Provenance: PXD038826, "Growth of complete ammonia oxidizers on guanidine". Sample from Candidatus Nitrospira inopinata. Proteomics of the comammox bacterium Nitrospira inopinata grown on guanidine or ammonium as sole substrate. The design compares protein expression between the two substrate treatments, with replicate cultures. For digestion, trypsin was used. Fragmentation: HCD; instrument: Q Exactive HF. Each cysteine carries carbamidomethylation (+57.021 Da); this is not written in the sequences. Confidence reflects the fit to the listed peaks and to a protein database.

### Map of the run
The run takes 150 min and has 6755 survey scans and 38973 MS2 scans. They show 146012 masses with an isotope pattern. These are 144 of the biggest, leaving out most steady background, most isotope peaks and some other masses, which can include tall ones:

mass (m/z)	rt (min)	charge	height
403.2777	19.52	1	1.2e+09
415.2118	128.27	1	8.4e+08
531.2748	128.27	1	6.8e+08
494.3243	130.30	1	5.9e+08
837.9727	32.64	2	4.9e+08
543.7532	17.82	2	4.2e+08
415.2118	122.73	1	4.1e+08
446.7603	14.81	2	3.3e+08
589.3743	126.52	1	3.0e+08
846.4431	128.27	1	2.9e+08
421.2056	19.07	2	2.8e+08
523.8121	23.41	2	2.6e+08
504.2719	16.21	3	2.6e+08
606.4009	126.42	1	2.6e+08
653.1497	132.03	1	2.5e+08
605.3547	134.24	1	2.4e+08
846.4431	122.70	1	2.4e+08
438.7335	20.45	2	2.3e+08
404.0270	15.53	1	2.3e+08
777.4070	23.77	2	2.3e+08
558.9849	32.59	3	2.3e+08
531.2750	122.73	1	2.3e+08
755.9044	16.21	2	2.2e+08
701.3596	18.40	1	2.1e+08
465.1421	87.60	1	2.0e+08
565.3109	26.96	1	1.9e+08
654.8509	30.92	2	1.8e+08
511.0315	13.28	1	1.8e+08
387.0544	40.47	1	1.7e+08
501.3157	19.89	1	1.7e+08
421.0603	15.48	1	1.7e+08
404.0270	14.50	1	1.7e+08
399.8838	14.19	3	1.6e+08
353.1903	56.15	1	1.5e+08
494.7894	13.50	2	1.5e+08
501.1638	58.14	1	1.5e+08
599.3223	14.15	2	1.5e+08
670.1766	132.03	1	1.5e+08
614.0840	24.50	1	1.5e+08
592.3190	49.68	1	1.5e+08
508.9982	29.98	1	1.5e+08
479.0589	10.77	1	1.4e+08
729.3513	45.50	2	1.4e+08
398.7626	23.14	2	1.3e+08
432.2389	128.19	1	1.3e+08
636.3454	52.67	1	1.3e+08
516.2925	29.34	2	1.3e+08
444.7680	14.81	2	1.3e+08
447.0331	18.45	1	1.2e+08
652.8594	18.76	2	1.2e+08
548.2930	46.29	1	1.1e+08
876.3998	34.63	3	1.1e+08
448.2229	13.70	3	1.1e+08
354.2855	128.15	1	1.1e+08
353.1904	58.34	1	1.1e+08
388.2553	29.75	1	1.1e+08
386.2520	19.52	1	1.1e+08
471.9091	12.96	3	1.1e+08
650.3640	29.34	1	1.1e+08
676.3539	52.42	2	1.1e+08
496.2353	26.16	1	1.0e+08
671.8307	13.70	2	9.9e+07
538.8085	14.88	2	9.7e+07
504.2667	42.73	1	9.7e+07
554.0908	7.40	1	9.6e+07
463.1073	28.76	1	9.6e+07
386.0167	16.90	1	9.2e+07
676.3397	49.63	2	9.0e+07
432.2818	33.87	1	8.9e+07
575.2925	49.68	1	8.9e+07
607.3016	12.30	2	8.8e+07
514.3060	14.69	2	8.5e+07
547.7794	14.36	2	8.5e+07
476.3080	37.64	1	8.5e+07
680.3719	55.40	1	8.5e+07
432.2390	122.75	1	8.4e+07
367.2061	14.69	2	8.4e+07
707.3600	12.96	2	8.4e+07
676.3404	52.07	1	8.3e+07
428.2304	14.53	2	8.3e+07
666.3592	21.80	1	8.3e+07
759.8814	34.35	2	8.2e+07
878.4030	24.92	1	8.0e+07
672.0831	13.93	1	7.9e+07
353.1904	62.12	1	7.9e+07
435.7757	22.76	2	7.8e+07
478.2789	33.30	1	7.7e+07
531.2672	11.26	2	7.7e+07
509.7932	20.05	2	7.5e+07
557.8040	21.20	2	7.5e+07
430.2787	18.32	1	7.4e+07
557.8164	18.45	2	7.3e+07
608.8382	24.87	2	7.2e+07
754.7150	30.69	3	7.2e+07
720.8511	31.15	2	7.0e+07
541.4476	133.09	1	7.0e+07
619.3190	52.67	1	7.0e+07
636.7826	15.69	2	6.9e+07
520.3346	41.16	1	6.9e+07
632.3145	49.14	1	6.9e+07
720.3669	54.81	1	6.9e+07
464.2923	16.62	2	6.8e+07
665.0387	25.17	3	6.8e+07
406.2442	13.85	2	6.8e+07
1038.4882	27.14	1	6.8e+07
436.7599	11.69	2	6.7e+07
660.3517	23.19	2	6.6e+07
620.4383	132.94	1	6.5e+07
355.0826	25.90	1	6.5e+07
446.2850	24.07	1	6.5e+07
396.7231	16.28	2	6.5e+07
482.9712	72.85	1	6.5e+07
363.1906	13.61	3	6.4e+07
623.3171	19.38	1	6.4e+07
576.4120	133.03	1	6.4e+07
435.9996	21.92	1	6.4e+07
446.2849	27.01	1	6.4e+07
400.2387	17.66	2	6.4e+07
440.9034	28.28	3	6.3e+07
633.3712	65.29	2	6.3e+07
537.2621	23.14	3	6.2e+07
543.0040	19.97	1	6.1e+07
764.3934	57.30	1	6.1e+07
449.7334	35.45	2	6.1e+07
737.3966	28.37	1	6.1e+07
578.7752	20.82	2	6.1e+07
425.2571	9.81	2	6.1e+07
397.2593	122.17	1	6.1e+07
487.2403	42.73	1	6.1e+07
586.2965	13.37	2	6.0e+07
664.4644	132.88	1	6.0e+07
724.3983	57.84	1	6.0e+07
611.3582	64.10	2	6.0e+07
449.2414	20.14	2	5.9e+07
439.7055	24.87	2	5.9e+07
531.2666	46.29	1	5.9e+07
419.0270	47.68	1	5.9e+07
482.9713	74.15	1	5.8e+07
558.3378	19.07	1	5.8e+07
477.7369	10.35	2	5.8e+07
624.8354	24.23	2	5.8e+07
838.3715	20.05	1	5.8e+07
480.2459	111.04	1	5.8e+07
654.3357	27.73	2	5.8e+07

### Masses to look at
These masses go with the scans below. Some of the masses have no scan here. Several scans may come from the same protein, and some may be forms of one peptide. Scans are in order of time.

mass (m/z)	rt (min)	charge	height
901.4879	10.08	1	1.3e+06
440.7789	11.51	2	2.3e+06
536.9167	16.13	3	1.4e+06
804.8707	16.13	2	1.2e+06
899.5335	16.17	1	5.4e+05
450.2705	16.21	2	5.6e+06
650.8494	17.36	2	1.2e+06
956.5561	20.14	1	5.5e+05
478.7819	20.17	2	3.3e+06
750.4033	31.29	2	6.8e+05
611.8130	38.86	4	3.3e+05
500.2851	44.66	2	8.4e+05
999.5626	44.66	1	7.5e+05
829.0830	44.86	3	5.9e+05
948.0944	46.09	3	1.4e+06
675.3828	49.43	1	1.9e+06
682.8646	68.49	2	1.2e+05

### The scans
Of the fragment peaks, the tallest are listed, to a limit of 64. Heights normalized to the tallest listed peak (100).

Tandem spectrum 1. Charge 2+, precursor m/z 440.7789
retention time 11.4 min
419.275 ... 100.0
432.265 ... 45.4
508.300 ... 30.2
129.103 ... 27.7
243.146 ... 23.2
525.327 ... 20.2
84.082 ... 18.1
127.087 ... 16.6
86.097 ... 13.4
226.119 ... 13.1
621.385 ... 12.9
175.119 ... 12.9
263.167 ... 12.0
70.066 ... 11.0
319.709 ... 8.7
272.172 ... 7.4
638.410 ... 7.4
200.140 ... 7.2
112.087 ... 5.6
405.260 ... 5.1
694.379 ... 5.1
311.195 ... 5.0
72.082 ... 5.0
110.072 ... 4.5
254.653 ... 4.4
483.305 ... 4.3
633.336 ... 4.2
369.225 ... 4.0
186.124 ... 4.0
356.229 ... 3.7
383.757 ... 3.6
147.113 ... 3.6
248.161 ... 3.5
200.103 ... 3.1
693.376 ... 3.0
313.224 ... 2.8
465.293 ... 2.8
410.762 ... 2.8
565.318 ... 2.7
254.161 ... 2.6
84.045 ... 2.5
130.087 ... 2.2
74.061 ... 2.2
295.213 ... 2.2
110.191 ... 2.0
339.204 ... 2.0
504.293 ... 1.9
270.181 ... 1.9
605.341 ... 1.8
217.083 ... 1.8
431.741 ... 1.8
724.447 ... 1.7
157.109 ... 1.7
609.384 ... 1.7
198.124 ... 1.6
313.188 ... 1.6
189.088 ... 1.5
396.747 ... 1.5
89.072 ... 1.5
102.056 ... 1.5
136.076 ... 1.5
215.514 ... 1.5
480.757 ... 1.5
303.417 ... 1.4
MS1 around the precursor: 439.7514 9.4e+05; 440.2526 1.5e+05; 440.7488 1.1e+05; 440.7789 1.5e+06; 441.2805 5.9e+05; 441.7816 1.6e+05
Fragment matches:
  175.119 y1
  272.172 y2
  525.327 y4
  263.167 y4^2
  638.410 y5
  319.709 y5^2
  405.260 y6^2
  243.146 b2
  356.229 b3
  609.384 b5
  157.109 y1-18
  254.161 y2-18
  508.300 y4-17
  254.653 y4-17^2
  621.385 y5-17
  311.195 y5-17^2
  396.747 y6-17^2
  226.119 b2-17
  339.204 b3-17
  432.265 precursor-17^2
  70.066 imm(P)
  86.097 imm(L/I)
  112.087 imm(R-17)
Candidates: {"AK[+43.0058]LPRPR": "50%", "[+43.0058]-AKLPRPR": "35%"}
The doubt is over which residue is modified.

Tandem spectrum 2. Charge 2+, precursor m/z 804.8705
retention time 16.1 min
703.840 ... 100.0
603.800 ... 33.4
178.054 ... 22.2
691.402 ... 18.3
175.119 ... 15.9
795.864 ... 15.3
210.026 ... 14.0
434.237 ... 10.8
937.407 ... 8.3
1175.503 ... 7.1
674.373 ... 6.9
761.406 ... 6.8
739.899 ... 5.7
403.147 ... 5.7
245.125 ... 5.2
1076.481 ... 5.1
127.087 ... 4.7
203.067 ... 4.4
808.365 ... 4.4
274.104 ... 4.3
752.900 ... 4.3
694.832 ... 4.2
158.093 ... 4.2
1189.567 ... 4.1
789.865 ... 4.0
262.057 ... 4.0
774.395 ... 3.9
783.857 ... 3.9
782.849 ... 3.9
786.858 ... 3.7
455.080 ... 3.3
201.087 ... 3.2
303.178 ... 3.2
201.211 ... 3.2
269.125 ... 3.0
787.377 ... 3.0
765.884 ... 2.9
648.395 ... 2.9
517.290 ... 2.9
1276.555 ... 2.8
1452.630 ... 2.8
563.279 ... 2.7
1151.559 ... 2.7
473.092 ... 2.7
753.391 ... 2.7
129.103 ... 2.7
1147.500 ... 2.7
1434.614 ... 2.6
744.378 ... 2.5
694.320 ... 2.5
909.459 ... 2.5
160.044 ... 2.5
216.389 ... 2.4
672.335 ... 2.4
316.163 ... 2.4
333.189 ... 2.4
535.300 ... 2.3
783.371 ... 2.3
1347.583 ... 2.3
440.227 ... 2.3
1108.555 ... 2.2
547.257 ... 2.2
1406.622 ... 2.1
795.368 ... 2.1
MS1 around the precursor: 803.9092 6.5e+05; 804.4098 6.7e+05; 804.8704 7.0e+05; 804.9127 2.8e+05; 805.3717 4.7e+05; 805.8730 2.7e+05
Fragment matches:
  175.119 y1
  333.189 y3
  434.237 y4
  563.279 y5
  694.320 y6
  808.365 y7
  937.407 y8
  547.257 y9^2
  603.800 y10^2
  703.840 y12^2
  203.067 b2
  274.104 b3
  403.147 b4
  672.335 b6
  1175.503 b10
  1276.555 b11
  1347.583 b12
  1434.614 b13
  158.093 y1-17
  245.125 y2-17
  316.163 y3-17
  1076.481 y9-17
  1189.567 y10-17
  694.832 y12-18^2
  783.371 b7-18
  1147.500 a10
  1406.622 a13
  795.864 precursor-18^2
  201.087 int. AE
Candidates: {"SDAELRENMETASR": "99%"}

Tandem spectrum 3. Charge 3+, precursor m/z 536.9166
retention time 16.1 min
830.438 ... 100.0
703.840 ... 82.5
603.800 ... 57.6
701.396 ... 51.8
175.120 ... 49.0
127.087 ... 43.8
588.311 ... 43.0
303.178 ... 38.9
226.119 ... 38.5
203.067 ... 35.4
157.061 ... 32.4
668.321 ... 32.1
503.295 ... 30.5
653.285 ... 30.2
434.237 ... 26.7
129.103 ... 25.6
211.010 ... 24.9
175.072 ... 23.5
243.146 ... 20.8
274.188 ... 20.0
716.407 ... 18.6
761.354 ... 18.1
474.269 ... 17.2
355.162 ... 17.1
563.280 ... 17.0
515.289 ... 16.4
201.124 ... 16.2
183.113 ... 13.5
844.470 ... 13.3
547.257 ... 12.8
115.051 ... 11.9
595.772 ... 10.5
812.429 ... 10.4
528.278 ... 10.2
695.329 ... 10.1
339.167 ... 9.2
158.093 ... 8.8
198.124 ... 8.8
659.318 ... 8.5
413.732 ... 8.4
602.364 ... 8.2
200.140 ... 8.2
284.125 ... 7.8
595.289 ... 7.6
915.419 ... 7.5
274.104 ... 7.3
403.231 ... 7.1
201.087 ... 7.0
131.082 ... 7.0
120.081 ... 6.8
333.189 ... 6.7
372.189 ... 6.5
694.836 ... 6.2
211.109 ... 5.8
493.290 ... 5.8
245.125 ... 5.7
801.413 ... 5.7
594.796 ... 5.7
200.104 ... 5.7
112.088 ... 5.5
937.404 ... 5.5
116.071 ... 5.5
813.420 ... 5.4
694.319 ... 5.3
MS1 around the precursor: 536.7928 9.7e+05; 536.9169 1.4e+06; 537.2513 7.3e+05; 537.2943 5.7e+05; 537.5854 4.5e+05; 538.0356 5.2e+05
Same neutral mass as scan 2, in a different charge state and at about the same time. Recurring here: scan 2's y3, y4, y5, y6, y8, y9^2, y10^2 and y12^2.
Fragment matches:
  175.120 y1
  333.189 y3
  434.237 y4
  563.280 y5
  694.319 y6
  937.404 y8
  547.257 y9^2
  603.800 y10^2
  668.321 y11^2
  703.840 y12^2
  761.354 y13^2
  203.067 b2
  274.104 b3
  915.419 b8
  158.093 y1-17
  245.125 y2-17
  594.796 y10-18^2
  595.289 y10-17^2
  659.318 y11-18^2
  694.836 y12-18^2
  695.329 y12-17^2
  175.072 a2
  528.278 int. ELRE
  112.088 imm(R-17)
Candidates: {"SDAELRENMETASR": "99%"}

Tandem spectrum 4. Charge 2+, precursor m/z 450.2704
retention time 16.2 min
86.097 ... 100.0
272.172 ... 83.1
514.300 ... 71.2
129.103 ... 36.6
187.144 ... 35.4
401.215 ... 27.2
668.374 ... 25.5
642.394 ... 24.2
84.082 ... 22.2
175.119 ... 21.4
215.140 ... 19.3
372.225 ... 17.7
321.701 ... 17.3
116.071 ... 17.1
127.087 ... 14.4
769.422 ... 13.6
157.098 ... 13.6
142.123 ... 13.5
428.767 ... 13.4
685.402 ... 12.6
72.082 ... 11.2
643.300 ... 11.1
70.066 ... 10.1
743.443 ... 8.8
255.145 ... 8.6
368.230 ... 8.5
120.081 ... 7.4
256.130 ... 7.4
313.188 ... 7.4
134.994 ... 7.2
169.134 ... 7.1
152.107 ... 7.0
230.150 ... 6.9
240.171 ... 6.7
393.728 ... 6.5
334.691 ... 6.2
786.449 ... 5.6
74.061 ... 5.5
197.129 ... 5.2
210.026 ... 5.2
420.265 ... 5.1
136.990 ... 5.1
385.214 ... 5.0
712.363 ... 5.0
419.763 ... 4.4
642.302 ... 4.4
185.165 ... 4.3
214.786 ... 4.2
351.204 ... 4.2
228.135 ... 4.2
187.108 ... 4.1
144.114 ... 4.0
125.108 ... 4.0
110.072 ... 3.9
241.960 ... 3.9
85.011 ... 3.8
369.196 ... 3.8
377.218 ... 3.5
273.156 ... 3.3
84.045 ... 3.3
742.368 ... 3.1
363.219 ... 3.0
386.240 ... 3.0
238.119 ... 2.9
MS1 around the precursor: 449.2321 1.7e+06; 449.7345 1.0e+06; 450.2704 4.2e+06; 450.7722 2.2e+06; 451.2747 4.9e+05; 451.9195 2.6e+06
Fragment matches:
  175.119 y1
  272.172 y2
  401.215 y3
  514.300 y4
  685.402 y5
  786.449 y6
  393.728 y6^2
  215.140 b2
  386.240 b3
  255.145 y2-17
  668.374 y5-17
  334.691 y5-17^2
  769.422 y6-17
  385.214 y6-17^2
  197.129 b2-18
  368.230 b3-18
  187.144 a2
  273.156 int. TK[+43.0058]
  70.066 imm(P)
  74.061 imm(T)
  84.045 imm(E-18)
  86.097 imm(L/I)
Candidates: {"LTK[+43.0058]IEPR": "90%"}

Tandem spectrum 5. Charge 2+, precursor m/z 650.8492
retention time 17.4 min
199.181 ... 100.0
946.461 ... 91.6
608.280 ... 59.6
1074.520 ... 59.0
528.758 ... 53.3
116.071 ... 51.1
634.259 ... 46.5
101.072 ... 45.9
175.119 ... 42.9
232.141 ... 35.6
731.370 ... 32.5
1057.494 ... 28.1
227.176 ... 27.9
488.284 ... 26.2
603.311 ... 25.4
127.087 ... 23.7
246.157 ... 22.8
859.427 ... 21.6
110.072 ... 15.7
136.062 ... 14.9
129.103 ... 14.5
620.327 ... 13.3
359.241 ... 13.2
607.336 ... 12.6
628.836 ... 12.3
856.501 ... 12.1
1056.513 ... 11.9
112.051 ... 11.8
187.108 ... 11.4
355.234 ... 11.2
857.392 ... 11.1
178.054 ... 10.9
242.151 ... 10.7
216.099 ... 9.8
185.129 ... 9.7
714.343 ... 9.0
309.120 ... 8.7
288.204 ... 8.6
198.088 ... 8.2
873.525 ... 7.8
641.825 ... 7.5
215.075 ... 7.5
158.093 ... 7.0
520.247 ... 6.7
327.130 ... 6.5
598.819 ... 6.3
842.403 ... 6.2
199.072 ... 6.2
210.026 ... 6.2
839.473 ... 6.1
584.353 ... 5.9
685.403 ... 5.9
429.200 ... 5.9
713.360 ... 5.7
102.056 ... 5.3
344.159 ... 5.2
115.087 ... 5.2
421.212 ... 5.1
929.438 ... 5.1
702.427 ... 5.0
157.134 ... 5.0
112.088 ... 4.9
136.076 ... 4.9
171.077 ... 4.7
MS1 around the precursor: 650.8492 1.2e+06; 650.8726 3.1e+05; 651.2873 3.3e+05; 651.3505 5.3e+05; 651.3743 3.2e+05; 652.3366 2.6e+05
Fragment matches:
  175.119 y1
  246.157 y2
  359.241 y3
  488.284 y4
  603.311 y5
  731.370 y6
  859.427 y7
  946.461 y8
  1074.520 y9
  227.176 b2
  355.234 b3
  158.093 y1-17
  713.360 y6-18
  714.343 y6-17
  842.403 y7-17
  421.212 y7-18^2
  929.438 y8-17
  1056.513 y9-18
  1057.494 y9-17
  528.758 y9-18^2
  199.181 a2
  157.134 int. IA-28
  185.129 int. IA
  198.088 int. QS-18
  216.099 int. QS
  242.151 int. IQ
  344.159 int. QSQ
  429.200 int. DEIA
  101.072 imm(Q)
  102.056 imm(E)
  112.088 imm(R-17)
Candidates: {"LIQSQQDEIAR": "99%"}

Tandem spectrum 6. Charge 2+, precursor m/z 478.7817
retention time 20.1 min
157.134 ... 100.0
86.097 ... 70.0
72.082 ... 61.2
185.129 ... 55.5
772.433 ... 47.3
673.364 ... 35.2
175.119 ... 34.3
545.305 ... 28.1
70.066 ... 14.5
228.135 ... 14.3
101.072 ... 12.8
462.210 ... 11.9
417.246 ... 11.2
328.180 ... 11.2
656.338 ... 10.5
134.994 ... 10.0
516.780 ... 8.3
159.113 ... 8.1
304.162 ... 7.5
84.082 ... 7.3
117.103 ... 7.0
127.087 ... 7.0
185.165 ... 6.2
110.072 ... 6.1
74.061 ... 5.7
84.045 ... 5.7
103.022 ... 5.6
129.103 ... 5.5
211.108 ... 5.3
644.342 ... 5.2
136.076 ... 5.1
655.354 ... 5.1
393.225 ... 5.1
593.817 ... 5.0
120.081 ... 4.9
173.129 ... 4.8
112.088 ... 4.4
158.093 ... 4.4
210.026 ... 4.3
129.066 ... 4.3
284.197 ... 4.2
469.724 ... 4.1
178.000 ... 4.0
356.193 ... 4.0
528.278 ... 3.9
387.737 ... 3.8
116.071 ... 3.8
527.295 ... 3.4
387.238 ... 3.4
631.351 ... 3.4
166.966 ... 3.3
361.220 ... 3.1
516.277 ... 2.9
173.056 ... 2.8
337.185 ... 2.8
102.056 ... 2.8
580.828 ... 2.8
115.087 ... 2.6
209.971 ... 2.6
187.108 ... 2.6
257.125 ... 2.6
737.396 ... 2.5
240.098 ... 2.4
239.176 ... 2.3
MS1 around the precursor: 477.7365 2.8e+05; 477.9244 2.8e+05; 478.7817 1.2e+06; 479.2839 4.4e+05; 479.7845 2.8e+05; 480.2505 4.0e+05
Fragment matches:
  175.119 y1
  304.162 y2
  417.246 y3
  545.305 y4
  673.364 y5
  337.185 y5^2
  772.433 y6
  185.129 b2
  284.197 b3
  158.093 y1-17
  527.295 y4-18
  528.278 y4-17
  655.354 y5-18
  656.338 y5-17
  328.180 y5-18^2
  157.134 a2
  228.135 int. VQ
  257.125 int. QQ
  356.193 int. VQQ
  72.082 imm(V)
  84.045 imm(E-18)
  86.097 imm(L/I)
  101.072 imm(Q)
  102.056 imm(E)
  112.088 imm(R-17)
Candidates: {"AIVQQLER": "99%"}

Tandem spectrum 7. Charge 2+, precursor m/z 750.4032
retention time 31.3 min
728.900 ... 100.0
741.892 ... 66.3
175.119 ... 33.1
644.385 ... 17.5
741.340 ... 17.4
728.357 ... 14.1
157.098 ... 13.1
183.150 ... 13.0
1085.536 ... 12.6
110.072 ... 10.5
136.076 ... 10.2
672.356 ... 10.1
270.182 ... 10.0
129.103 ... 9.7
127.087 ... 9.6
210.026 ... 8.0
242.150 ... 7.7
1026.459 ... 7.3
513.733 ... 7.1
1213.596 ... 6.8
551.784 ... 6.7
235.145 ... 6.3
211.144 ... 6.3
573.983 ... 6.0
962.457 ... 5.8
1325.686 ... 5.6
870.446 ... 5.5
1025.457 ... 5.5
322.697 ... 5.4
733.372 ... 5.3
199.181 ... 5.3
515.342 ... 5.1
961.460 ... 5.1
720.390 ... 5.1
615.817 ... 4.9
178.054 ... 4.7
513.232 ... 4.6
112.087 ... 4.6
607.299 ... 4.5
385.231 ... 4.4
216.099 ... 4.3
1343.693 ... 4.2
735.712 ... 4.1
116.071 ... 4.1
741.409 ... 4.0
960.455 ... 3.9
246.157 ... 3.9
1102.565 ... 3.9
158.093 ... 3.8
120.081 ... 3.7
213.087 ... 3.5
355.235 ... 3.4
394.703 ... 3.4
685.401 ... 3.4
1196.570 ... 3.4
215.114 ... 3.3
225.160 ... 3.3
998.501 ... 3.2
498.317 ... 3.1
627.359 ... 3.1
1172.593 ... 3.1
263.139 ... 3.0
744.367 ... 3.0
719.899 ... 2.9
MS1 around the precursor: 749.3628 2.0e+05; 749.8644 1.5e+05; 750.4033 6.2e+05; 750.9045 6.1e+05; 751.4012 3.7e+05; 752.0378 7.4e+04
Fragment matches:
  175.119 y1
  515.342 y4
  644.385 y5
  1102.565 y9
  551.784 y9^2
  615.817 y10^2
  672.356 y11^2
  157.098 b1
  270.182 b2
  1325.686 b11
  158.093 y1-17
  385.231 y3-17
  498.317 y4-17
  627.359 y5-17
  870.446 y7-17
  998.501 y8-17
  1085.536 y9-17
  1213.596 y10-17
  607.299 y10-17^2
  129.103 a1
  741.892 precursor-17^2
  216.099 int. QS
  242.150 int. IQ
  112.087 imm(R-17)
Candidates: {"[+43.0058]-LIQSQQDEIARR": "90%"}

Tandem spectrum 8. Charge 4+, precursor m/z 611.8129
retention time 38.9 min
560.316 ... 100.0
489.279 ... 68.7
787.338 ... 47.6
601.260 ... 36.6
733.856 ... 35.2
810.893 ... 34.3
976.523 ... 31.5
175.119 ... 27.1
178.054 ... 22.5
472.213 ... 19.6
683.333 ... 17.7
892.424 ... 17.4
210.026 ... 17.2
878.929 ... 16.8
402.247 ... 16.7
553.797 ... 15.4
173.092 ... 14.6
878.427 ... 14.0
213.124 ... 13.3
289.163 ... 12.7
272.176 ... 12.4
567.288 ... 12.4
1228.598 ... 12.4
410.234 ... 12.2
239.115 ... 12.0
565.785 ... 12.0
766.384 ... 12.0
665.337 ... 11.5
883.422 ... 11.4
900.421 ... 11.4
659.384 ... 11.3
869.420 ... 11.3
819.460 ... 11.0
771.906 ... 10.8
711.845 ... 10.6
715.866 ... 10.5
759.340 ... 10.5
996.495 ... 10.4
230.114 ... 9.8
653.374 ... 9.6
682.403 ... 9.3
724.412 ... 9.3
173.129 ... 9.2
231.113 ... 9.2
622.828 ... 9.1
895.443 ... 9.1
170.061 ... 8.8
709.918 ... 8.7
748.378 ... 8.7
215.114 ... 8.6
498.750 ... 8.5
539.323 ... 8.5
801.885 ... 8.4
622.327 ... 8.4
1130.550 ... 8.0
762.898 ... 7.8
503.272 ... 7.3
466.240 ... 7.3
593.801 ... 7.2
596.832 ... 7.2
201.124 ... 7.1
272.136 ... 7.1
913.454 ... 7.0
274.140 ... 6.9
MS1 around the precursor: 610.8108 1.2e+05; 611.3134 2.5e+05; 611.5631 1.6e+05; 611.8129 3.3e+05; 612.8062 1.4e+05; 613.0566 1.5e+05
Fragment matches:
  175.119 y1
  289.163 y2
  402.247 y3
  489.279 y4
  560.316 y5
  659.384 y6
  976.523 y9
  771.906 y14^2
  472.213 b4
  601.260 b5
  787.338 b6
  900.421 b7
  1228.598 b10
  683.333 b11^2
  733.856 b12^2
  810.893 b14^2
  892.424 b15^2
  272.136 y2-17
  762.898 y14-18^2
  801.885 b14-18^2
  883.422 b15-18^2
  759.340 a6
  173.129 int. SL-28
  201.124 int. SL
  230.114 int. TQ
  239.115 int. HT
  466.240 int. TQVH
Candidates: {"RAEDEWITQVHTPGYVASLNR as its M+2 isotope": "99%"}

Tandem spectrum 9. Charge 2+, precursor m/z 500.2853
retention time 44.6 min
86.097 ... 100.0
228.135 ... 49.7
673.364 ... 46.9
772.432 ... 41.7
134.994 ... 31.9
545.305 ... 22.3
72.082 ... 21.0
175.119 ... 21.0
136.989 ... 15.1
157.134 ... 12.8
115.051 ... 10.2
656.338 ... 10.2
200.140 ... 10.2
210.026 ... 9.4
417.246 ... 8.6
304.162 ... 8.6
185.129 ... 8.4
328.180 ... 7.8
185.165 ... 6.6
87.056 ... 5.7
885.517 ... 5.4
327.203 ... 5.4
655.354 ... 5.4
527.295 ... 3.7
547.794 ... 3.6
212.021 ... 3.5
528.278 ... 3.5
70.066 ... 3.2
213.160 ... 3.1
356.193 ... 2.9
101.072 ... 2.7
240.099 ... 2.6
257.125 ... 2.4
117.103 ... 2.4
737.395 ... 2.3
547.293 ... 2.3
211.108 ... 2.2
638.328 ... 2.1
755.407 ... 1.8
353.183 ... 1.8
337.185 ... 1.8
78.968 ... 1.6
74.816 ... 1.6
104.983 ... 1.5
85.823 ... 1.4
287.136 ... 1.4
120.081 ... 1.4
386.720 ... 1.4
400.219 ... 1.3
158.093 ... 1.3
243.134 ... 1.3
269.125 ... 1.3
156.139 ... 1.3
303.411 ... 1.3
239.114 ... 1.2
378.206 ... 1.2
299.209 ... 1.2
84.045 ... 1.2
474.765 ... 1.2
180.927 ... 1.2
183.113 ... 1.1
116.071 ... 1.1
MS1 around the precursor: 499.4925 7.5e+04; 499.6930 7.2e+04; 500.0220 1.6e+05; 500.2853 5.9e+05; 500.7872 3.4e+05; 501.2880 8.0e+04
Compared with scan 6, the neutral mass is about 43.01 Da heavier. The peaks in common include scan 6's y1, y2, y3, y4, y5, y5^2 and y6. Shifted by that mass: scan 6's b2 to 228.135, b3 to 327.203.
Fragment matches:
  175.119 y1
  304.162 y2
  417.246 y3
  545.305 y4
  673.364 y5
  337.185 y5^2
  772.432 y6
  386.720 y6^2
  885.517 y7
  115.051 b1
  228.135 b2
  327.203 b3
  158.093 y1-17
  287.136 y2-17
  400.219 y3-17
  527.295 y4-18
  528.278 y4-17
  655.354 y5-18
  656.338 y5-17
  328.180 y5-18^2
  755.407 y6-17
  378.206 y6-17^2
  87.056 a1
  200.140 a2
  299.209 a3
  185.165 int. IV-28
  213.160 int. IV
  243.134 int. LE
  257.125 int. QQ
  356.193 int. VQQ
  72.082 imm(V)
  84.045 imm(E-18)
  86.097 imm(L/I)
  101.072 imm(Q)
Candidates: {"[+43.0058]-AIVQQLER": "85%"}

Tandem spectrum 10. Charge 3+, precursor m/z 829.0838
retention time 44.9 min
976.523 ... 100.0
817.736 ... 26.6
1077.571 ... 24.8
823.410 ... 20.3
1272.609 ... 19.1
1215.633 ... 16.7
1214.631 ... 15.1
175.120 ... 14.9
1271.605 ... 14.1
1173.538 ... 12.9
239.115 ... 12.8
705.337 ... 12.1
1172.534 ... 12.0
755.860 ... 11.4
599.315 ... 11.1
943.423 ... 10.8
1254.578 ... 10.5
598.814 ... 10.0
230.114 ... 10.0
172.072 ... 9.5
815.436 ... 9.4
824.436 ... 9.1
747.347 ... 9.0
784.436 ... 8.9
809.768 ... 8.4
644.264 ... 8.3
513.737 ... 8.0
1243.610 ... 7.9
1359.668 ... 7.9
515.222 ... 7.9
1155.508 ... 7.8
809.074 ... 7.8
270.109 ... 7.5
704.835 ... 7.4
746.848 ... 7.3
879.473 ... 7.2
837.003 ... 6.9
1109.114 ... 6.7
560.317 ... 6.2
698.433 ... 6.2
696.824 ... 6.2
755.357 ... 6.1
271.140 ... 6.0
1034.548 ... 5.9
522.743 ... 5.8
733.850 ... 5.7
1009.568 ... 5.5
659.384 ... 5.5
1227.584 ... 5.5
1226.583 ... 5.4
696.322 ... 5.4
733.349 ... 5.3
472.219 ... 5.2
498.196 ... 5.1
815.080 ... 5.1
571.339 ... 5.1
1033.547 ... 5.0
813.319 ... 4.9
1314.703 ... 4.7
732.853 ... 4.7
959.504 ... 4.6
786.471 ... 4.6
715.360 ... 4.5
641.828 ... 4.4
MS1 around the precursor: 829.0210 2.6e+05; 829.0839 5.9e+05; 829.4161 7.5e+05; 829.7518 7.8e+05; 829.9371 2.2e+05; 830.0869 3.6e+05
Fragment matches:
  175.120 y1
  560.317 y5
  659.384 y6
  879.473 y8
  976.523 y9
  1077.571 y10
  1214.631 y11
  515.222 b4
  644.264 b5
  943.423 b7
  472.219 b7^2
  522.743 b8^2
  1172.534 b9
  1271.605 b10
  704.835 b11^2
  755.357 b12^2
  959.504 y9-17
  598.814 y11-18^2
  498.196 b4-17
  813.319 b6-17
  513.737 b8-18^2
  1155.508 b9-17
  1254.578 b10-17
  696.322 b11-17^2
  746.848 b12-17^2
  1243.610 a10
  823.410 precursor-17^3
  230.114 int. TQ
  239.115 int. HT
  599.315 y11-18^2 isotope
  696.824 b11-17^2 isotope
  705.337 b11^2 isotope
  747.347 b12-17^2 isotope
  1173.538 b9 isotope
  1215.633 y11 isotope
  1272.609 b10 isotope
Candidates: {"[+43.0058]-RAEDEWITQVHTPGYVASLNR": "80%"}

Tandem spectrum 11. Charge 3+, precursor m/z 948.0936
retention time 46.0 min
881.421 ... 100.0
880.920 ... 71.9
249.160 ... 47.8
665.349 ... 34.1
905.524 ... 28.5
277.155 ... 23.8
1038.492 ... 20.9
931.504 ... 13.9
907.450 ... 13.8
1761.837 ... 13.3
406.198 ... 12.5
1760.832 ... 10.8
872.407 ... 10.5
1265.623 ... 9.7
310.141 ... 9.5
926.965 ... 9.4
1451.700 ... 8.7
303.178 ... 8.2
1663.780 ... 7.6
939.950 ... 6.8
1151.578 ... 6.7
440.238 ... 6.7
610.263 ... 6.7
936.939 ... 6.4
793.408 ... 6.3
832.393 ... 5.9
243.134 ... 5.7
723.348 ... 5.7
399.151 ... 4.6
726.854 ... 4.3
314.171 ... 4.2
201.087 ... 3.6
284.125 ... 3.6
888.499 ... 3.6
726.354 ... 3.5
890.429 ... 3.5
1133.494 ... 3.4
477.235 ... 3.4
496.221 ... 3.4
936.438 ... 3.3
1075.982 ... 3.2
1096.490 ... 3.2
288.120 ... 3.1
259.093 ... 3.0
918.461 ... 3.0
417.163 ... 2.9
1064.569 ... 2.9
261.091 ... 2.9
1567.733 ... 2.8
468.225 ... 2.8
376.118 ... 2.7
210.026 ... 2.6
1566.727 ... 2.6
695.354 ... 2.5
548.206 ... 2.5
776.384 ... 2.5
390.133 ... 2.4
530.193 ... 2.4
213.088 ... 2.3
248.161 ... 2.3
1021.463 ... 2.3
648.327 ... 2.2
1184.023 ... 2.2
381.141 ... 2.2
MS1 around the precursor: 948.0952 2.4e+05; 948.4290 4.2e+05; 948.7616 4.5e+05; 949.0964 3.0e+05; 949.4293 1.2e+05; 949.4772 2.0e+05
Fragment matches:
  303.178 y2
  440.238 y3
  665.349 y5
  793.408 y6
  907.450 y7
  1038.492 y8
  1151.578 y9
  1265.623 y10
  1451.700 y11
  726.354 y11^2
  1566.727 y12
  1663.780 y13
  832.393 y13^2
  1760.832 y14
  880.920 y14^2
  277.155 b2
  406.198 b3
  477.235 b4
  648.327 y5-17
  776.384 y6-17
  890.429 y7-17
  1021.463 y8-17
  872.407 y14-17^2
  936.438 y15-18^2
  249.160 a2
  201.087 int. EA
  213.088 int. PD
  243.134 int. LE
  259.093 int. EE
  261.091 int. ME
  288.120 int. ATD
  310.141 int. PPD
  314.171 int. LEA
  376.118 int. DME
  390.133 int. MEE
  417.163 int. EATD
  496.221 int. PPDW
  610.263 int. PPDWN
  723.348 int. PPDWNI
  726.854 y11^2 isotope
  881.421 y14^2 isotope
  936.939 y15-18^2 isotope
  1567.733 y12 isotope
  1761.837 y14 isotope
Candidates: {"YLEATDMEEPPDWNIMNQPQHQR": "99%"}

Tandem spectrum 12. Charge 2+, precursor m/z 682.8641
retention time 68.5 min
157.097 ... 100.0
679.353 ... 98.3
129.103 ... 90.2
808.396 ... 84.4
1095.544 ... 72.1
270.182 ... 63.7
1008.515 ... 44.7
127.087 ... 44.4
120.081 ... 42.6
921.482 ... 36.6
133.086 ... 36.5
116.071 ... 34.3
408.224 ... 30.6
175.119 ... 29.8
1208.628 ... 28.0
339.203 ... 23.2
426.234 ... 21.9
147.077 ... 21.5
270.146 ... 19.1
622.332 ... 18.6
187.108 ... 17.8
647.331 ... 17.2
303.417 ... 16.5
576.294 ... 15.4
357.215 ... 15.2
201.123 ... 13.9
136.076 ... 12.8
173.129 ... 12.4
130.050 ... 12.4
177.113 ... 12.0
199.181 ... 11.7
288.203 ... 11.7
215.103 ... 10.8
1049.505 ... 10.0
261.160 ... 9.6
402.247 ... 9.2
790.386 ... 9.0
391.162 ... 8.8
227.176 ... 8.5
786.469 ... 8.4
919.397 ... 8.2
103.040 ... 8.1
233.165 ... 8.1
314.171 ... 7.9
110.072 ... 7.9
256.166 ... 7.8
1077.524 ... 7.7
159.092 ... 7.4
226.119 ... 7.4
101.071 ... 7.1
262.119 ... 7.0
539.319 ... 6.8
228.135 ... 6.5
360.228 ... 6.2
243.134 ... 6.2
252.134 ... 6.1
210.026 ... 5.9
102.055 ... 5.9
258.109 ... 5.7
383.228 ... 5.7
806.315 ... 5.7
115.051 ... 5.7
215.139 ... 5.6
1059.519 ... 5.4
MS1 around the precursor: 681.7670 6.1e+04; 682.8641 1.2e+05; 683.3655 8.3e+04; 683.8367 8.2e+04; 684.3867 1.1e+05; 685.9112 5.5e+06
Fragment matches:
  175.119 y1
  288.203 y2
  402.247 y3
  622.332 y5
  679.353 y6
  808.396 y7
  921.482 y8
  1008.515 y9
  1095.544 y10
  1208.628 y11
  157.097 b1
  270.182 b2
  357.215 b3
  1077.524 b10
  790.386 y7-18
  339.203 b3-18
  426.234 b4-18
  539.319 b5-18
  1059.519 b10-18
  129.103 a1
  115.051 int. GG
  173.129 int. LS-28
  201.123 int. LS
  215.139 int. LE-28
  228.135 int. NL
  243.134 int. LE
  102.055 imm(E)
  136.076 imm(Y)
Candidates: {"[+43.0058]-ILSSLEGGYNLR": "90%"}

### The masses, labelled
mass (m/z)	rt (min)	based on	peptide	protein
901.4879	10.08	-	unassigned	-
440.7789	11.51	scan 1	AK[+43.0058]LPRPR (site uncertain)	Sulfatase-modifying factor enzyme-like domain-containing protein (A0A0S4KQG7)
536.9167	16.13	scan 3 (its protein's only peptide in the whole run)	SDAELRENMETASR	pycA (rests on one peptide)
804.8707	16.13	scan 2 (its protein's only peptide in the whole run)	SDAELRENMETASR	pycA (rests on one peptide)
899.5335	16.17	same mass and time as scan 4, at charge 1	LTK[+43.0058]IEPR	Histone deacetylase domain-containing protein (A0A0S4KV17)
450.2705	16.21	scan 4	LTK[+43.0058]IEPR	Histone deacetylase domain-containing protein (A0A0S4KV17)
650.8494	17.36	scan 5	LIQSQQDEIAR	Putative Phosphoribosyltransferase (A0A0S4KM99)
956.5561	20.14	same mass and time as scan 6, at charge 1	AIVQQLER	Histone deacetylase domain-containing protein (A0A0S4KV17)
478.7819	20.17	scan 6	AIVQQLER	Histone deacetylase domain-containing protein (A0A0S4KV17)
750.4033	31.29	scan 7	[+43.0058]-LIQSQQDEIARR	Putative Phosphoribosyltransferase (A0A0S4KM99)
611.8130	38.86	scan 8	RAEDEWITQVHTPGYVASLNR as its M+2 isotope	Histone deacetylase domain-containing protein (A0A0S4KV17)
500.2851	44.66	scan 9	[+43.0058]-AIVQQLER	Histone deacetylase domain-containing protein (A0A0S4KV17)
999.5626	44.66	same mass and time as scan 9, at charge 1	[+43.0058]-AIVQQLER	Histone deacetylase domain-containing protein (A0A0S4KV17)
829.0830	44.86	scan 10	[+43.0058]-RAEDEWITQVHTPGYVASLNR (uncertain)	Histone deacetylase domain-containing protein (A0A0S4KV17), if the peptide is right
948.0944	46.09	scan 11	YLEATDMEEPPDWNIMNQPQHQR	Sulfatase-modifying factor enzyme-like domain-containing protein (A0A0S4KQG7)
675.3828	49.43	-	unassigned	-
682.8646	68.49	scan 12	[+43.0058]-ILSSLEGGYNLR	Histone deacetylase domain-containing protein (A0A0S4KV17)

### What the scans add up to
- Scans 1 and 11: 2 peptides of Sulfatase-modifying factor enzyme-like domain-containing protein (NITINOP_0602, A0A0S4KQG7, Candidatus Nitrospira). These scans cover residues 164-170 and 238-260 of its 416 residues.
- Scans 4, 6, 8, 9 and 12: 4 peptides of Histone deacetylase domain-containing protein (NITINOP_3275, A0A0S4KV17, Candidatus Nitrospira). These scans cover residues 30-37, 44-71 and 287-298 of its 314 residues. Scan 10 may belong here too.
- Scans 5 and 7: 2 peptides of Putative Phosphoribosyltransferase (NITINOP_0610, A0A0S4KM99, Candidatus Nitrospira). These scans cover residues 97-108 of its 222 residues.